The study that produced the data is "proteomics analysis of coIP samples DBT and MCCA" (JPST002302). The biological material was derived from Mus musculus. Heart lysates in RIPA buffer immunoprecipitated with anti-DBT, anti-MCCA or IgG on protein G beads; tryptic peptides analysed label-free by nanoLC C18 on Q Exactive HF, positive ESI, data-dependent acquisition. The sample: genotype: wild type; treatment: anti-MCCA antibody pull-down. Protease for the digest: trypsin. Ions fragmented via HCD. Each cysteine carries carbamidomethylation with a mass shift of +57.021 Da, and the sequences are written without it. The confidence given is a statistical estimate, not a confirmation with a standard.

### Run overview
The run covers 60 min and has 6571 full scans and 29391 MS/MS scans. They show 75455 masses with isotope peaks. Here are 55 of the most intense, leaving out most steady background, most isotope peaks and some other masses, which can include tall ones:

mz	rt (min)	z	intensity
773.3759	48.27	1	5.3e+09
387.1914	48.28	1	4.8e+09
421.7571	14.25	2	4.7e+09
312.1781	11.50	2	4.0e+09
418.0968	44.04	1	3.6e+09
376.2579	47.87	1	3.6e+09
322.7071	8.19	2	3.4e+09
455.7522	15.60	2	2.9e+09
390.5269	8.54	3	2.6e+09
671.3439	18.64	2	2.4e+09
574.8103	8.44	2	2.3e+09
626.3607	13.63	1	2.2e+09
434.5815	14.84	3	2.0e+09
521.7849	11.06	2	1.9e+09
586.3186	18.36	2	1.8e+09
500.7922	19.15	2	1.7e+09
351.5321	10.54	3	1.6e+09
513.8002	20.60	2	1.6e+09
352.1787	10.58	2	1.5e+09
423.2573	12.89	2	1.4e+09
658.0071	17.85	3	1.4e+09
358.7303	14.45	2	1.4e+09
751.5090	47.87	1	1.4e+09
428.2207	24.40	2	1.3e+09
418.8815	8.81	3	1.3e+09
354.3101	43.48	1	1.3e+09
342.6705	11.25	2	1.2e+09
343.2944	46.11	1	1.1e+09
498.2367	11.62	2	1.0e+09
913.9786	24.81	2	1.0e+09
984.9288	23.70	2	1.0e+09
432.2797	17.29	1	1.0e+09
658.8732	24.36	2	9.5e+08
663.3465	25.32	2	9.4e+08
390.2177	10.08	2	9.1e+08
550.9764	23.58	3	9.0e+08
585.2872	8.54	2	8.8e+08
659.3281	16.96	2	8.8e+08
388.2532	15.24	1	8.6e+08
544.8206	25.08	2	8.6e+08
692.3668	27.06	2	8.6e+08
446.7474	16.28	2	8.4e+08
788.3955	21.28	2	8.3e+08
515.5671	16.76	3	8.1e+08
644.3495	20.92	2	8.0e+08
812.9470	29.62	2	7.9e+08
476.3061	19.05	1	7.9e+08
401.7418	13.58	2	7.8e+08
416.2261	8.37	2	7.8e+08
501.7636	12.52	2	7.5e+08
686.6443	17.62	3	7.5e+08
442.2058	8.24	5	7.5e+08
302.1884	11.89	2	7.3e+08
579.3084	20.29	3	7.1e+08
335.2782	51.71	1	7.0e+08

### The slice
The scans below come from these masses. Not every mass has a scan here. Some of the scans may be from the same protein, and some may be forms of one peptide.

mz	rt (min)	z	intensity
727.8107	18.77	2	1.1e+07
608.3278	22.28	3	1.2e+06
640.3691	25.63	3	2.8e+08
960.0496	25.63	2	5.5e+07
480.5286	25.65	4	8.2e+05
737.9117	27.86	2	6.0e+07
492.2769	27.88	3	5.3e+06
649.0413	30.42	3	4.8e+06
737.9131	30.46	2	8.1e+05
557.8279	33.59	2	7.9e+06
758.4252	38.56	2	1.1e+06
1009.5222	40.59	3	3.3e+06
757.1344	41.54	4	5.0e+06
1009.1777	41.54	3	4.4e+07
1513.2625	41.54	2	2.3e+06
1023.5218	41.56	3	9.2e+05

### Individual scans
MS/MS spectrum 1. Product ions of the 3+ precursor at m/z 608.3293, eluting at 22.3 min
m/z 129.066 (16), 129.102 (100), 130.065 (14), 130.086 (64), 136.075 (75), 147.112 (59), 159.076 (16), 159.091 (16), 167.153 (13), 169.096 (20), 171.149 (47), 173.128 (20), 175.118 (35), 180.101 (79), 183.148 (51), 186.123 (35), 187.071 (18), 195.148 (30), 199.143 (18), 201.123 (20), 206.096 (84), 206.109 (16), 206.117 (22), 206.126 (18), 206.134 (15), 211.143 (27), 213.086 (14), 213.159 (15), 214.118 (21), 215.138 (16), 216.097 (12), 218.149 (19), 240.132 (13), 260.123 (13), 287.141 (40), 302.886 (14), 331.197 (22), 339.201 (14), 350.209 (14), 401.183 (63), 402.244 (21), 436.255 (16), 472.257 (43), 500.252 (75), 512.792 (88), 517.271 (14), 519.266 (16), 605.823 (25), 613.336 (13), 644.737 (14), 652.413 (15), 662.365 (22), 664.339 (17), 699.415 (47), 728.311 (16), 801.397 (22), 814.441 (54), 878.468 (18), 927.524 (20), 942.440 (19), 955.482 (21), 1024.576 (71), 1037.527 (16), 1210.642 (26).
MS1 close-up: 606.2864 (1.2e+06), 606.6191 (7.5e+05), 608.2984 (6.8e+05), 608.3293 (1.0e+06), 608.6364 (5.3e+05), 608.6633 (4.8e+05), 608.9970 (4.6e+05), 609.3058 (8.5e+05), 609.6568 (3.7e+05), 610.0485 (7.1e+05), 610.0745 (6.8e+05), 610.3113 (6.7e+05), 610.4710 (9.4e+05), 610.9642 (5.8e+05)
Explained peaks: 147.112 is y(1); 699.415 is y(6); 350.209 is y(6)²⁺; 814.441 is y(7); 927.524 is y(8); 1024.576 is y(9); 512.792 is y(9)²⁺; 1210.642 is y(11); 605.823 is y(11)²⁺; 662.365 is y(12)²⁺; 287.141 is b(2); 401.183 is b(3); 500.252 is b(4); 613.336 is b(5); 129.102 is y(1)-H2O; 130.086 is y(1)-NH3; 436.255 is b(4)-CH4SO; 472.257 is a(4)
Peptide call: [+26.0157]-IM[+15.9949]NVIGEPIDERGPIK
ID confidence: fairly high, 90%
Could also be: nothing close

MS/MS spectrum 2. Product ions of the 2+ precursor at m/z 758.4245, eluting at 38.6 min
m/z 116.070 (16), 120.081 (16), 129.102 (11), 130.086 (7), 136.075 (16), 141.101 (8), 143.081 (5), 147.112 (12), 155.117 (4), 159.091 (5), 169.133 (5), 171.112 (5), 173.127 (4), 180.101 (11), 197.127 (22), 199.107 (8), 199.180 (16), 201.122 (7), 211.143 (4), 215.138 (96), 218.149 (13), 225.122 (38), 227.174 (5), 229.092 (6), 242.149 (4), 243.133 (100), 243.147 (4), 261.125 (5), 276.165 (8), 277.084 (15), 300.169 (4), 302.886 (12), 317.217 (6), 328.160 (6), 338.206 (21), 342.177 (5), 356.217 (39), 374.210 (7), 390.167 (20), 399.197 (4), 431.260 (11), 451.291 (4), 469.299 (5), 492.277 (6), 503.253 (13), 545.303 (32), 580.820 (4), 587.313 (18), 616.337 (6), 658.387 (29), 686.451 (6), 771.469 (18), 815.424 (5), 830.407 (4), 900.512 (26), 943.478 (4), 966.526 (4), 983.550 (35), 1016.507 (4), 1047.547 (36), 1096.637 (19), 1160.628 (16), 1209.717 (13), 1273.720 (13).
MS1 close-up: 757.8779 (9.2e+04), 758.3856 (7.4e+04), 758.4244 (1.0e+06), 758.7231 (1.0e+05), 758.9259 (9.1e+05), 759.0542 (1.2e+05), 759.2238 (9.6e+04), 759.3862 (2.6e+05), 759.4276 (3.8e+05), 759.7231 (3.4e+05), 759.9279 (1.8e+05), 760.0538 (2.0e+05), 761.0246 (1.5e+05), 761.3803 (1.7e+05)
Explained peaks: 147.112 is y(1); 218.149 is y(2); 317.217 is y(3); 431.260 is y(4); 545.303 is y(5); 658.387 is y(6); 771.469 is y(7); 900.512 is y(8); 1047.547 is y(9); 1160.628 is y(10); 580.820 is y(10)²⁺; 1273.720 is y(11); 243.133 is b(2); 356.217 is b(3); 469.299 is b(4); 616.337 is b(5); 129.102 is y(1)-H2O; 130.086 is y(1)-NH3; 201.122 is y(2)-NH3; 983.550 is y(9)-CH4SO; 1096.637 is y(10)-CH4SO; 1209.717 is y(11)-CH4SO; 225.122 is b(2)-H2O; 338.206 is b(3)-H2O; 451.291 is b(4)-H2O; 116.070 is a(1); 215.138 is a(2); 171.112 is internal-VA; 199.180 is internal-LI-CO; 227.174 is internal-LI; 229.092 is internal-NN; 261.125 is internal-IM[+15.9949]; 277.084 is internal-M[+15.9949]E; 328.160 is internal-NNV; 342.177 is internal-INN; 374.210 is internal-LIM[+15.9949]; 390.167 is internal-IM[+15.9949]E; 399.197 is internal-NNVA; 503.253 is internal-LIM[+15.9949]E
Peptide call: [+42.0106]-TVLIM[+15.9949]ELINNVAK
ID confidence: medium, 75%
Could also be: nothing close

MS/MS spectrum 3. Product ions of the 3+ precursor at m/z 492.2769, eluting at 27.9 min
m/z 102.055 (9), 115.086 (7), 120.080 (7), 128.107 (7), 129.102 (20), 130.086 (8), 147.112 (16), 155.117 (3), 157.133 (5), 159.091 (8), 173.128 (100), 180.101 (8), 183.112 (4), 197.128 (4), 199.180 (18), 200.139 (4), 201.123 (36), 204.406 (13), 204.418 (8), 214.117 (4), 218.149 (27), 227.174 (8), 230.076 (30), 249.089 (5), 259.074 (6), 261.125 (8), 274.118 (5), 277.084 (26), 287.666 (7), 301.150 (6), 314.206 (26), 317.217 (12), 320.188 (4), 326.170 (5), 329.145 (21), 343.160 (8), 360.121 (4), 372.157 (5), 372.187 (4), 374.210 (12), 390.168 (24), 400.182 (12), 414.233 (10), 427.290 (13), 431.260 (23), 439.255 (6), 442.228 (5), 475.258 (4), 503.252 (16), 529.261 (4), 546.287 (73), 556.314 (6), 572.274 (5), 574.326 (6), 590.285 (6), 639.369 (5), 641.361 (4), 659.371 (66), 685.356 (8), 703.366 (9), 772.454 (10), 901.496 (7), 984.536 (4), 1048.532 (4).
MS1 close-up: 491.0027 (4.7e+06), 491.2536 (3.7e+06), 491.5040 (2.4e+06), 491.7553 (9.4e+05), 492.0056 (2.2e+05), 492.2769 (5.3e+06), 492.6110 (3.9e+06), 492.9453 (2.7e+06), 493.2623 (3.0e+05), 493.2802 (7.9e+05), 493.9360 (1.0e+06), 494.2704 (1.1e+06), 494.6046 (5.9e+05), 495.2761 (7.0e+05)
Explained peaks: 147.112 is y(1); 218.149 is y(2); 317.217 is y(3); 431.260 is y(4); 546.287 is y(5); 659.371 is y(6); 772.454 is y(7); 901.496 is y(8); 1048.532 is y(9); 201.123 is b(2); 314.206 is b(3); 427.290 is b(4); 574.326 is b(5); 703.366 is b(6); 129.102 is y(1)-H2O; 130.086 is y(1)-NH3; 200.139 is y(2)-H2O; 414.233 is y(4)-NH3; 529.261 is y(5)-NH3; 984.536 is y(9)-CH4SO; 183.112 is b(2)-H2O; 556.314 is b(5)-H2O; 639.369 is b(6)-CH4SO; 685.356 is b(6)-H2O; 173.128 is a(2); 199.180 is internal-LI-CO; 214.117 is internal-NV; 227.174 is internal-LI; 230.076 is internal-N[+0.9840]N; 249.089 is internal-M[+15.9949]E-CO; 259.074 is internal-M[+15.9949]E-H2O; 261.125 is internal-IM[+15.9949]; 277.084 is internal-M[+15.9949]E; 329.145 is internal-N[+0.9840]NV; 343.160 is internal-IN[+0.9840]N; 372.157 is internal-IM[+15.9949]E-H2O; 374.210 is internal-LIM[+15.9949]; 390.168 is internal-IM[+15.9949]E; 400.182 is internal-N[+0.9840]NVA; 442.228 is internal-IN[+0.9840]NV; 503.252 is internal-LIM[+15.9949]E; 102.055 is imm. E
Peptide call: TVLIM[+15.9949]ELIN[+0.9840]NVAK
ID confidence: high, 98%
Could also be: nothing close

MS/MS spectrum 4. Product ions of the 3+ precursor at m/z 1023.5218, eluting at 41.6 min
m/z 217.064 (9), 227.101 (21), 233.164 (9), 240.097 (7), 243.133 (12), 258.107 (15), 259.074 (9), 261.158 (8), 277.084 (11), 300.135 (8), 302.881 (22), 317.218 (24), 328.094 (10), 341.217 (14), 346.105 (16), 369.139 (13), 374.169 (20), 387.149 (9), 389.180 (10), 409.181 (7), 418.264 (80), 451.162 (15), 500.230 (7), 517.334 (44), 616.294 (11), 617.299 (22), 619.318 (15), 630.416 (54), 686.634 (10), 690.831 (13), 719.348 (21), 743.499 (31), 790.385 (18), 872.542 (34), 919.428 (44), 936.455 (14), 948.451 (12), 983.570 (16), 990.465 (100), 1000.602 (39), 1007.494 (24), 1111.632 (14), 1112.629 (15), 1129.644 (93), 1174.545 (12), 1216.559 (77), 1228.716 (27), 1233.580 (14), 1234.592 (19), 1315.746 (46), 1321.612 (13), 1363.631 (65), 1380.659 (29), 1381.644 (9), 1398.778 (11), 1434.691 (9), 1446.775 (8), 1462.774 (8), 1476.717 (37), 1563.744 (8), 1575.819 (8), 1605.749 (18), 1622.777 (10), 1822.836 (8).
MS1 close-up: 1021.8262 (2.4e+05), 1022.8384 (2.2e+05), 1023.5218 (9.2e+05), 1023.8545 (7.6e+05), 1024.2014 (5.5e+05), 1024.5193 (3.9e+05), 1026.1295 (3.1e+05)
Explained peaks: no assignments
Peptide call: unidentified

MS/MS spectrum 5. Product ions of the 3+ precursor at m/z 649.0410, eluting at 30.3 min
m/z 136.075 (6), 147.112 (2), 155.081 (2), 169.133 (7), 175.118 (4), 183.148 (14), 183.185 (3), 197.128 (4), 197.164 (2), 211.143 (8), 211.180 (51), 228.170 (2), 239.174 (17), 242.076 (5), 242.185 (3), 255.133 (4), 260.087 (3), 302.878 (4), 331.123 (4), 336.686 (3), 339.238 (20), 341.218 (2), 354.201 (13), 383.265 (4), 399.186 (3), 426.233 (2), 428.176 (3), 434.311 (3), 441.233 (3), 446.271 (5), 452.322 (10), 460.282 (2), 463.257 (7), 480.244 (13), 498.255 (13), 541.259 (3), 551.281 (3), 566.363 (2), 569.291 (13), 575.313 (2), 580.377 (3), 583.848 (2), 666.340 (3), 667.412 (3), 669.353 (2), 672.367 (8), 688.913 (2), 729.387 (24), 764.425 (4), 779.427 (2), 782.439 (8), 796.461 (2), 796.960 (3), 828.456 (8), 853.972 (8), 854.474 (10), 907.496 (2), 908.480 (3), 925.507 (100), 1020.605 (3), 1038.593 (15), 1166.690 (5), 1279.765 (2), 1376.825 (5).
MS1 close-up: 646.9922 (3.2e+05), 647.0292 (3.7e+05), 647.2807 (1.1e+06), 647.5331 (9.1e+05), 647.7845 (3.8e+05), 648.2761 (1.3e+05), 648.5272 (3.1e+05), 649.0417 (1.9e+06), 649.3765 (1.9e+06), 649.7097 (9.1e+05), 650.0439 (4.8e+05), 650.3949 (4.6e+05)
Explained peaks: 175.118 is y(1); 446.271 is y(4); 575.313 is y(5); 672.367 is y(6); 336.686 is y(6)²⁺; 729.387 is y(7); 828.456 is y(8); 925.507 is y(9); 463.257 is y(9)²⁺; 1038.593 is y(10); 1166.690 is y(11); 583.848 is y(11)²⁺; 1279.765 is y(12); 1376.825 is y(13); 688.913 is y(13)²⁺; 796.461 is y(16)²⁺; 853.972 is y(17)²⁺; 239.174 is b(2); 354.201 is b(3); 441.233 is b(4); 498.255 is b(5); 569.291 is b(6); 666.340 is b(7); 779.427 is b(8); 1020.605 is b(10); 907.496 is y(9)-H2O; 908.480 is y(9)-NH3; 480.244 is b(5)-H2O; 551.281 is b(6)-H2O; 211.180 is a(2); 155.081 is internal-GP; 169.133 is internal-PV-CO; 183.148 is internal-PI-CO; 197.128 is internal-PV; 211.143 is internal-PI; 242.076 is internal-DSG-H2O; 242.185 is internal-IK; 260.087 is internal-DSG; 331.123 is internal-DSGA; 339.238 is internal-PIK; 452.322 is internal-PIKI; 796.960 is y(16)²⁺ 13C; 854.474 is y(17)²⁺ 13C
Peptide call: [+26.0157]-VLDSGAPIKIPVGPETLGR
ID confidence: fairly high, 90%
Could also be: nothing close

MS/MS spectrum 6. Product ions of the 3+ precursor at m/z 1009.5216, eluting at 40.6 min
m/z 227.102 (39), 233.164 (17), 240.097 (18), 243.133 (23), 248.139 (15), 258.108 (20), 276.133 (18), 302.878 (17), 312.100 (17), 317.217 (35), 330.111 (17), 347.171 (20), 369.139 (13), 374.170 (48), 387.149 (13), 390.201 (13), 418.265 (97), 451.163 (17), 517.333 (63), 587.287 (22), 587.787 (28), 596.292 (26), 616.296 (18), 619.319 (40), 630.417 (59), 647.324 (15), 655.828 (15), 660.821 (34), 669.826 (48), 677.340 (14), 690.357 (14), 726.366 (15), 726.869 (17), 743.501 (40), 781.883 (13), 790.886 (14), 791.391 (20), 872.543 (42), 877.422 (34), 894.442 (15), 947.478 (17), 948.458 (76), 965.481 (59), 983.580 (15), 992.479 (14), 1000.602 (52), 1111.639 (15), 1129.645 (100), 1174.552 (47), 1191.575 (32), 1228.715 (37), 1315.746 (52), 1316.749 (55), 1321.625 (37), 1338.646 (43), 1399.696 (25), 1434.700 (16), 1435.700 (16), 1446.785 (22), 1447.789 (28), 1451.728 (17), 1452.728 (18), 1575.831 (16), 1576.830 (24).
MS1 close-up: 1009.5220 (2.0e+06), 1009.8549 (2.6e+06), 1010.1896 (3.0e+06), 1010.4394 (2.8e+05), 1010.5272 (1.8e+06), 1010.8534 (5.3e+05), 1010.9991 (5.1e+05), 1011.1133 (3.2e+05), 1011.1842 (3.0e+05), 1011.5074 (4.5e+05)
Explained peaks: 317.217 is y(3); 418.265 is y(4); 517.333 is y(5); 630.417 is y(6); 743.501 is y(7); 872.543 is y(8); 1000.602 is y(9); 1129.645 is y(10); 1228.715 is y(11); 1315.746 is y(12); 1446.785 is y(13); 1575.831 is y(14); 276.133 is b(2); 347.171 is b(3); 894.442 is b(8); 965.481 is b(9); 1191.575 is b(11); 596.292 is b(11)²⁺; 1338.646 is b(12); 669.826 is b(12)²⁺; 1451.728 is b(13); 726.366 is b(13)²⁺; 790.886 is b(14)²⁺; 983.580 is y(9)-NH3; 1111.639 is y(10)-H2O; 677.340 is b(6)-NH3; 877.422 is b(8)-NH3; 947.478 is b(9)-H2O; 948.458 is b(9)-NH3; 1174.552 is b(11)-NH3; 587.287 is b(11)-H2O²⁺; 1321.625 is b(12)-NH3; 660.821 is b(12)-H2O²⁺; 1434.700 is b(13)-NH3; 781.883 is b(14)-H2O²⁺; 248.139 is a(2); 227.102 is internal-PE; 240.097 is internal-EQ-H2O; 243.133 is internal-IE; 258.108 is internal-EQ; 369.139 is internal-EQE-H2O; 374.170 is internal-PEF; 387.149 is internal-EQE; 390.201 is internal-EFI; 616.296 is internal-PEFIE; 619.319 is internal-PIHAEA; 587.787 is b(11)-H2O²⁺ 13C; 726.869 is b(13)²⁺ 13C; 791.391 is b(14)²⁺ 13C; 1316.749 is y(12) 13C; 1435.700 is b(13)-NH3 13C; 1447.789 is y(13) 13C; 1452.728 is b(13) 13C; 1576.830 is y(14) 13C
Peptide call: QFAPIHAEAPEFIEMSVEQEILVTGIK
ID confidence: high, 99%
Could also be: nothing close

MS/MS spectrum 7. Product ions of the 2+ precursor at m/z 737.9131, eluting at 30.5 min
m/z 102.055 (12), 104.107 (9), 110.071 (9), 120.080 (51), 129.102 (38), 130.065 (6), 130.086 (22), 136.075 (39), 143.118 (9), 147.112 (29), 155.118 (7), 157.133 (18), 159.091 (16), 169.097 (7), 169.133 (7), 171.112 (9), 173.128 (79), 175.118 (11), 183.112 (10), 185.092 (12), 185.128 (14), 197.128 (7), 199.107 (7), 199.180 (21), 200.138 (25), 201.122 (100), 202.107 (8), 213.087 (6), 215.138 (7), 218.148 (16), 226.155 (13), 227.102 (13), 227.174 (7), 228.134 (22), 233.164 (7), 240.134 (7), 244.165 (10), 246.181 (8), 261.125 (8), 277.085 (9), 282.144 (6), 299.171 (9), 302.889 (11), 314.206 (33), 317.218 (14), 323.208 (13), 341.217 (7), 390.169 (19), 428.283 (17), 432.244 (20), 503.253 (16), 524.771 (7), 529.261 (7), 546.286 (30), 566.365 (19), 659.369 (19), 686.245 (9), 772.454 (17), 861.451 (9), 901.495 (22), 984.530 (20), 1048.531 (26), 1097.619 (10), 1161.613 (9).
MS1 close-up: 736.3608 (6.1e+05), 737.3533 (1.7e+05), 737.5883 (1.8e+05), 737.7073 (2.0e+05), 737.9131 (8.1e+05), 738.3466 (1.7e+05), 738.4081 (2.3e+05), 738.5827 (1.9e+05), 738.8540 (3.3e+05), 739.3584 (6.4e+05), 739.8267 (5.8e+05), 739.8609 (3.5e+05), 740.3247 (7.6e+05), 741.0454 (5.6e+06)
The same neutral mass as scan 3, at another charge, but 3 min later. A modification may sit on another residue here, which would move the fragments between the two sites. Shared peaks include scan 3's y(1), y(2), y(3), y(5), y(6), y(7), y(8) and y(9).
Explained peaks: 147.112 is y(1); 218.148 is y(2); 317.218 is y(3); 432.244 is y(4); 546.286 is y(5); 659.369 is y(6); 772.454 is y(7); 901.495 is y(8); 1048.531 is y(9); 524.771 is y(9)²⁺; 1161.613 is y(10); 201.122 is b(2); 314.206 is b(3); 129.102 is y(1)-H2O; 130.086 is y(1)-NH3; 200.138 is y(2)-H2O; 529.261 is y(5)-NH3; 984.530 is y(9)-CH4SO; 1097.619 is y(10)-CH4SO; 183.112 is b(2)-H2O; 173.128 is a(2); 143.118 is internal-VA-CO; 171.112 is internal-VA; 199.180 is internal-LI-CO; 227.174 is internal-LI; 228.134 is internal-IN; 261.125 is internal-IM[+15.9949]; 277.085 is internal-M[+15.9949]E; 341.217 is internal-LIN; 390.169 is internal-IM[+15.9949]E; 503.253 is internal-LIM[+15.9949]E; 102.055 is imm. E
Peptide call: TVLIM[+15.9949]ELINN[+0.9840]VAK
ID confidence: high, 98%
Could also be: nothing close

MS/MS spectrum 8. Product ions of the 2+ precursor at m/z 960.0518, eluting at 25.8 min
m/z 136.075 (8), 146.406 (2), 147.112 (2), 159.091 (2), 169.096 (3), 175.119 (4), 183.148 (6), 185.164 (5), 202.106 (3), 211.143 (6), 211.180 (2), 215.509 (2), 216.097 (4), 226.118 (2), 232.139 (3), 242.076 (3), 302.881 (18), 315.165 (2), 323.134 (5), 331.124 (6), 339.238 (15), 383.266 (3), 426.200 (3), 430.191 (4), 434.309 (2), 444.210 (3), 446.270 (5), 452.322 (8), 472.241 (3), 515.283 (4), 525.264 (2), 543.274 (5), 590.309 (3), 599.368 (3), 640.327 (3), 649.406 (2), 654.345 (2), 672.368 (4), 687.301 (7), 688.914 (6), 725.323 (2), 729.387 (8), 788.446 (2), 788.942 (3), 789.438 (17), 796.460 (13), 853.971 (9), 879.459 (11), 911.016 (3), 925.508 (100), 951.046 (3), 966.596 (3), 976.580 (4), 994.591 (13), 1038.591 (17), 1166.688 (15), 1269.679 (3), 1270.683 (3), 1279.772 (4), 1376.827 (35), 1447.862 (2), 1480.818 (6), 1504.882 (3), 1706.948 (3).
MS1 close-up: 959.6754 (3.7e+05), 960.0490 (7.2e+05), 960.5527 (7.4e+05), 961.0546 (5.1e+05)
Relative to scan 5, the neutral mass is about 26.01 Da lighter. Recurring here: that scan's y(9), y(10), y(11), y(12), y(13), y(13)²⁺, y(16)²⁺ and y(17)²⁺. Shifted by that mass: that scan's b(5) to 472.241, b(6) to 543.274, b(7) to 640.327, b(10) to 994.591.
Explained peaks: 175.119 is y(1); 232.139 is y(2); 446.270 is y(4); 672.368 is y(6); 729.387 is y(7); 925.508 is y(9); 1038.591 is y(10); 1166.688 is y(11); 1279.772 is y(12); 1376.827 is y(13); 688.914 is y(13)²⁺; 1447.862 is y(14); 1504.882 is y(15); 796.460 is y(16)²⁺; 1706.948 is y(17); 853.971 is y(17)²⁺; 472.241 is b(5); 543.274 is b(6); 640.327 is b(7); 994.591 is b(10); 525.264 is b(6)-H2O; 976.580 is b(10)-H2O; 185.164 is a(2); 515.283 is a(6); 966.596 is a(10); 951.046 is parent-H2O²⁺; 169.096 is internal-AP; 183.148 is internal-PI-CO; 211.143 is internal-PI; 216.097 is internal-SGA; 226.118 is internal-GAP; 331.124 is internal-DSGA; 339.238 is internal-PIK; 452.322 is internal-PIKI
Peptide call: VLDSGAPIKIPVGPETLGR
ID confidence: high, 99%
Could also be: nothing close

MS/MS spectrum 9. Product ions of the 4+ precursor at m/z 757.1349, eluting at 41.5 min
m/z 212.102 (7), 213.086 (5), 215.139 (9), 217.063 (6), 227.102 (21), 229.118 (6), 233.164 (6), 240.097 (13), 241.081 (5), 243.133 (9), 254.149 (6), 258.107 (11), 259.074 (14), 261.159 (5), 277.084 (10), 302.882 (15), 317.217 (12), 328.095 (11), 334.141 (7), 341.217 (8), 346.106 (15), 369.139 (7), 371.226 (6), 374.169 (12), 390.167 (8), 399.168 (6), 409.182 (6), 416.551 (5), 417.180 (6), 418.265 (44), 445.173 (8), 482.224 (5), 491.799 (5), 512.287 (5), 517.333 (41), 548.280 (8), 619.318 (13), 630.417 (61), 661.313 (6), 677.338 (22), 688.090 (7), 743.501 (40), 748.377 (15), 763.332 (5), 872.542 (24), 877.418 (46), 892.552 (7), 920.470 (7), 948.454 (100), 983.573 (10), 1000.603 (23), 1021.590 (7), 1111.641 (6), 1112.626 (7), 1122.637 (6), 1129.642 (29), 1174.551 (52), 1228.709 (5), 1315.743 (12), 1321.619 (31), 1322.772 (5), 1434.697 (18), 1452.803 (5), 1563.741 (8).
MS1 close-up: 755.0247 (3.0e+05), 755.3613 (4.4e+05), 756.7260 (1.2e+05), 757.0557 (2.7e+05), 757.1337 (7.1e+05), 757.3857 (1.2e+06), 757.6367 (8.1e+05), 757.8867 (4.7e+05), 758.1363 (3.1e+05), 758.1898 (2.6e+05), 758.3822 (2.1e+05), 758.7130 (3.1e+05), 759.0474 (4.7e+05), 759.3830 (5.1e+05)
Relative to scan 6, the neutral mass is about 1.03 Da lighter. Shared peaks include that scan's y(5), y(6), y(7), y(8), y(9), y(10), y(11) and y(12).
Explained peaks: 317.217 is y(3); 418.265 is y(4); 517.333 is y(5); 630.417 is y(6); 743.501 is y(7); 872.542 is y(8); 1000.603 is y(9); 1129.642 is y(10); 1228.709 is y(11); 1315.743 is y(12); 677.338 is b(6); 748.377 is b(7); 877.418 is b(8); 948.454 is b(9); 1174.551 is b(11); 1321.619 is b(12); 661.313 is b(12)²⁺; 1434.697 is b(13); 1563.741 is b(14); 983.573 is y(9)-NH3; 491.799 is y(9)-H2O²⁺; 1111.641 is y(10)-H2O; 1112.626 is y(10)-NH3; 409.182 is b(4)-H2O; 215.139 is internal-IE-CO; 227.102 is internal-PE; 229.118 is internal-VE; 233.164 is internal-FI-CO; 240.097 is internal-EQ-H2O; 243.133 is internal-IE; 258.107 is internal-EQ; 259.074 is internal-EM[+15.9949]-H2O; 261.159 is internal-FI; 277.084 is internal-EM[+15.9949]; 334.141 is internal-M[+15.9949]SV; 371.226 is internal-LVTG; 374.169 is internal-PEF; 390.167 is internal-IEM[+15.9949]; 548.280 is internal-PIHAE; 619.318 is internal-PIHAEA; 763.332 is internal-PEFIEM[+15.9949]
Peptide call: [-17.0265]-QFAPIHAEAPEFIEM[+15.9949]SVEQEILVTGIK
ID confidence: high, 99%
Could also be: nothing close

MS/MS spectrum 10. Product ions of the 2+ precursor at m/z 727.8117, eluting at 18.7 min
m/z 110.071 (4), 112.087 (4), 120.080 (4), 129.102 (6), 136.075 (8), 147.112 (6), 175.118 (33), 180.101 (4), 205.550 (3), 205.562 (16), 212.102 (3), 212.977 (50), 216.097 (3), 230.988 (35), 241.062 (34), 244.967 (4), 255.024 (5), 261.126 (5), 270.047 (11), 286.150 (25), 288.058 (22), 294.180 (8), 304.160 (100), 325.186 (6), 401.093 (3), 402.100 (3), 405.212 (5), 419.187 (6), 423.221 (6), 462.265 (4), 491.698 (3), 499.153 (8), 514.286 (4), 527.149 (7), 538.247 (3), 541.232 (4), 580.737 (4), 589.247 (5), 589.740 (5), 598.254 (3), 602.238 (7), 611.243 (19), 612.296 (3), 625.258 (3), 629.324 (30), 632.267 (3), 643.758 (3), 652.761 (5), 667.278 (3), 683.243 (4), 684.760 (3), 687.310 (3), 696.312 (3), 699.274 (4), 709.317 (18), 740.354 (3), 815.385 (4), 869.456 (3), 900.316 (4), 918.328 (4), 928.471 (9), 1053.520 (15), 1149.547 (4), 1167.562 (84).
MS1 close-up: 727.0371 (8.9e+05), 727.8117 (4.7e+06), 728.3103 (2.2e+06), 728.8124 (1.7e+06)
Explained peaks: no assignments
Peptide call: unidentified

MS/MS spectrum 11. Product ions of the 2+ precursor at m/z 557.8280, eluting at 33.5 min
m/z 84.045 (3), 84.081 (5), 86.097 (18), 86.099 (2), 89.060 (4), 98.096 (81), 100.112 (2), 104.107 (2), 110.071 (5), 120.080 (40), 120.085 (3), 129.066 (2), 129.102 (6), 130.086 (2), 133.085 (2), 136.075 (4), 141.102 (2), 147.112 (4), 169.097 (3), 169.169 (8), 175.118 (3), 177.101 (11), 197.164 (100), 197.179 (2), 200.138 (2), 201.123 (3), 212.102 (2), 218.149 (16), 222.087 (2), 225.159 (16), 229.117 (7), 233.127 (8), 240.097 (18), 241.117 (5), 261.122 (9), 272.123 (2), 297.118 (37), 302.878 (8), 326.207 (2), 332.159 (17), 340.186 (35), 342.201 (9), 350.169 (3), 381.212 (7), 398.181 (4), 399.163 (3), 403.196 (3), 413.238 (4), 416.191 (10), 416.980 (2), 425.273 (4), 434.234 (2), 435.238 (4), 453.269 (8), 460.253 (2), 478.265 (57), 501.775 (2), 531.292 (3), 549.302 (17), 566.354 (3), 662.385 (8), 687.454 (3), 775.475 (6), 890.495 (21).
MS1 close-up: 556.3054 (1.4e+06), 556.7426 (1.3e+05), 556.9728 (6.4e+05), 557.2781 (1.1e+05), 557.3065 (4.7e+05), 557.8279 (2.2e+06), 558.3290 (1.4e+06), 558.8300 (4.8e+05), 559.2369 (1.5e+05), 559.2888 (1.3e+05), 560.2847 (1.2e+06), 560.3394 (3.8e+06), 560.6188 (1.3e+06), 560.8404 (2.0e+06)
Explained peaks: 147.112 is y(1); 218.149 is y(2); 381.212 is y(3); 478.265 is y(4); 549.302 is y(5); 662.385 is y(6); 775.475 is y(7); 890.495 is y(8); 225.159 is b(2); 340.186 is b(3); 453.269 is b(4); 566.354 is b(5); 129.102 is y(1)-H2O; 130.086 is y(1)-NH3; 200.138 is y(2)-H2O; 201.123 is y(2)-NH3; 460.253 is y(4)-H2O; 98.096 is a(1); 197.164 is a(2); 425.273 is a(4); 141.102 is internal-AP-CO; 169.097 is internal-AP; 229.117 is internal-DL; 233.127 is internal-PY-CO; 261.122 is internal-PY; 332.159 is internal-APY; 342.201 is internal-DLL; 403.196 is internal-APYA; 413.238 is internal-DLLA; 84.081 is imm. K-NH3; 86.097 is imm. L/I; 136.075 is imm. Y
Peptide call: [+26.0157]-VVDLLAPYAK
ID confidence: fairly high, 90%
Could also be: nothing close

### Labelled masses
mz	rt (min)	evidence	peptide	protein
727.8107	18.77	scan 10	unassigned	-
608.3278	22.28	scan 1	[+26.0157]-IM[+15.9949]NVIGEPIDERGPIK	Atp5f1b
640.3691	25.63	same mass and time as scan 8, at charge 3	VLDSGAPIKIPVGPETLGR	Atp5f1b
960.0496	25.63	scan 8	VLDSGAPIKIPVGPETLGR	Atp5f1b
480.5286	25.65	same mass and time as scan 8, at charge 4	VLDSGAPIKIPVGPETLGR	Atp5f1b
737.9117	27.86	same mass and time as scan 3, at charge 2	TVLIM[+15.9949]ELIN[+0.9840]NVAK	Atp5f1b
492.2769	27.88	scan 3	TVLIM[+15.9949]ELIN[+0.9840]NVAK	Atp5f1b
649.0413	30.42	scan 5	[+26.0157]-VLDSGAPIKIPVGPETLGR	Atp5f1b
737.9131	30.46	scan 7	TVLIM[+15.9949]ELINN[+0.9840]VAK	Atp5f1b
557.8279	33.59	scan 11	[+26.0157]-VVDLLAPYAK	Atp5f1b
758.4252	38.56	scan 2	[+42.0106]-TVLIM[+15.9949]ELINNVAK (uncertain)	Atp5f1b, if the peptide is right
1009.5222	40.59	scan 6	QFAPIHAEAPEFIEMSVEQEILVTGIK	Atp5f1b
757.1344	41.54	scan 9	[-17.0265]-QFAPIHAEAPEFIEM[+15.9949]SVEQEILVTGIK	Atp5f1b
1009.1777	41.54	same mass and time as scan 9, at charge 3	[-17.0265]-QFAPIHAEAPEFIEM[+15.9949]SVEQEILVTGIK	Atp5f1b
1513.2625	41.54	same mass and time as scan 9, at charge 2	[-17.0265]-QFAPIHAEAPEFIEM[+15.9949]SVEQEILVTGIK	Atp5f1b
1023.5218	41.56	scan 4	unassigned	-

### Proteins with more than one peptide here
- Scans 1, 3, 5, 6, 7, 8, 9 and 11: 5 peptides of ATP synthase F(1) complex catalytic subunit beta, mitochondrial (Atp5f1b, P56480). These scans cover residues 125-159, 162-198 and 213-225 of its 529 residues. Scan 2 may belong here too.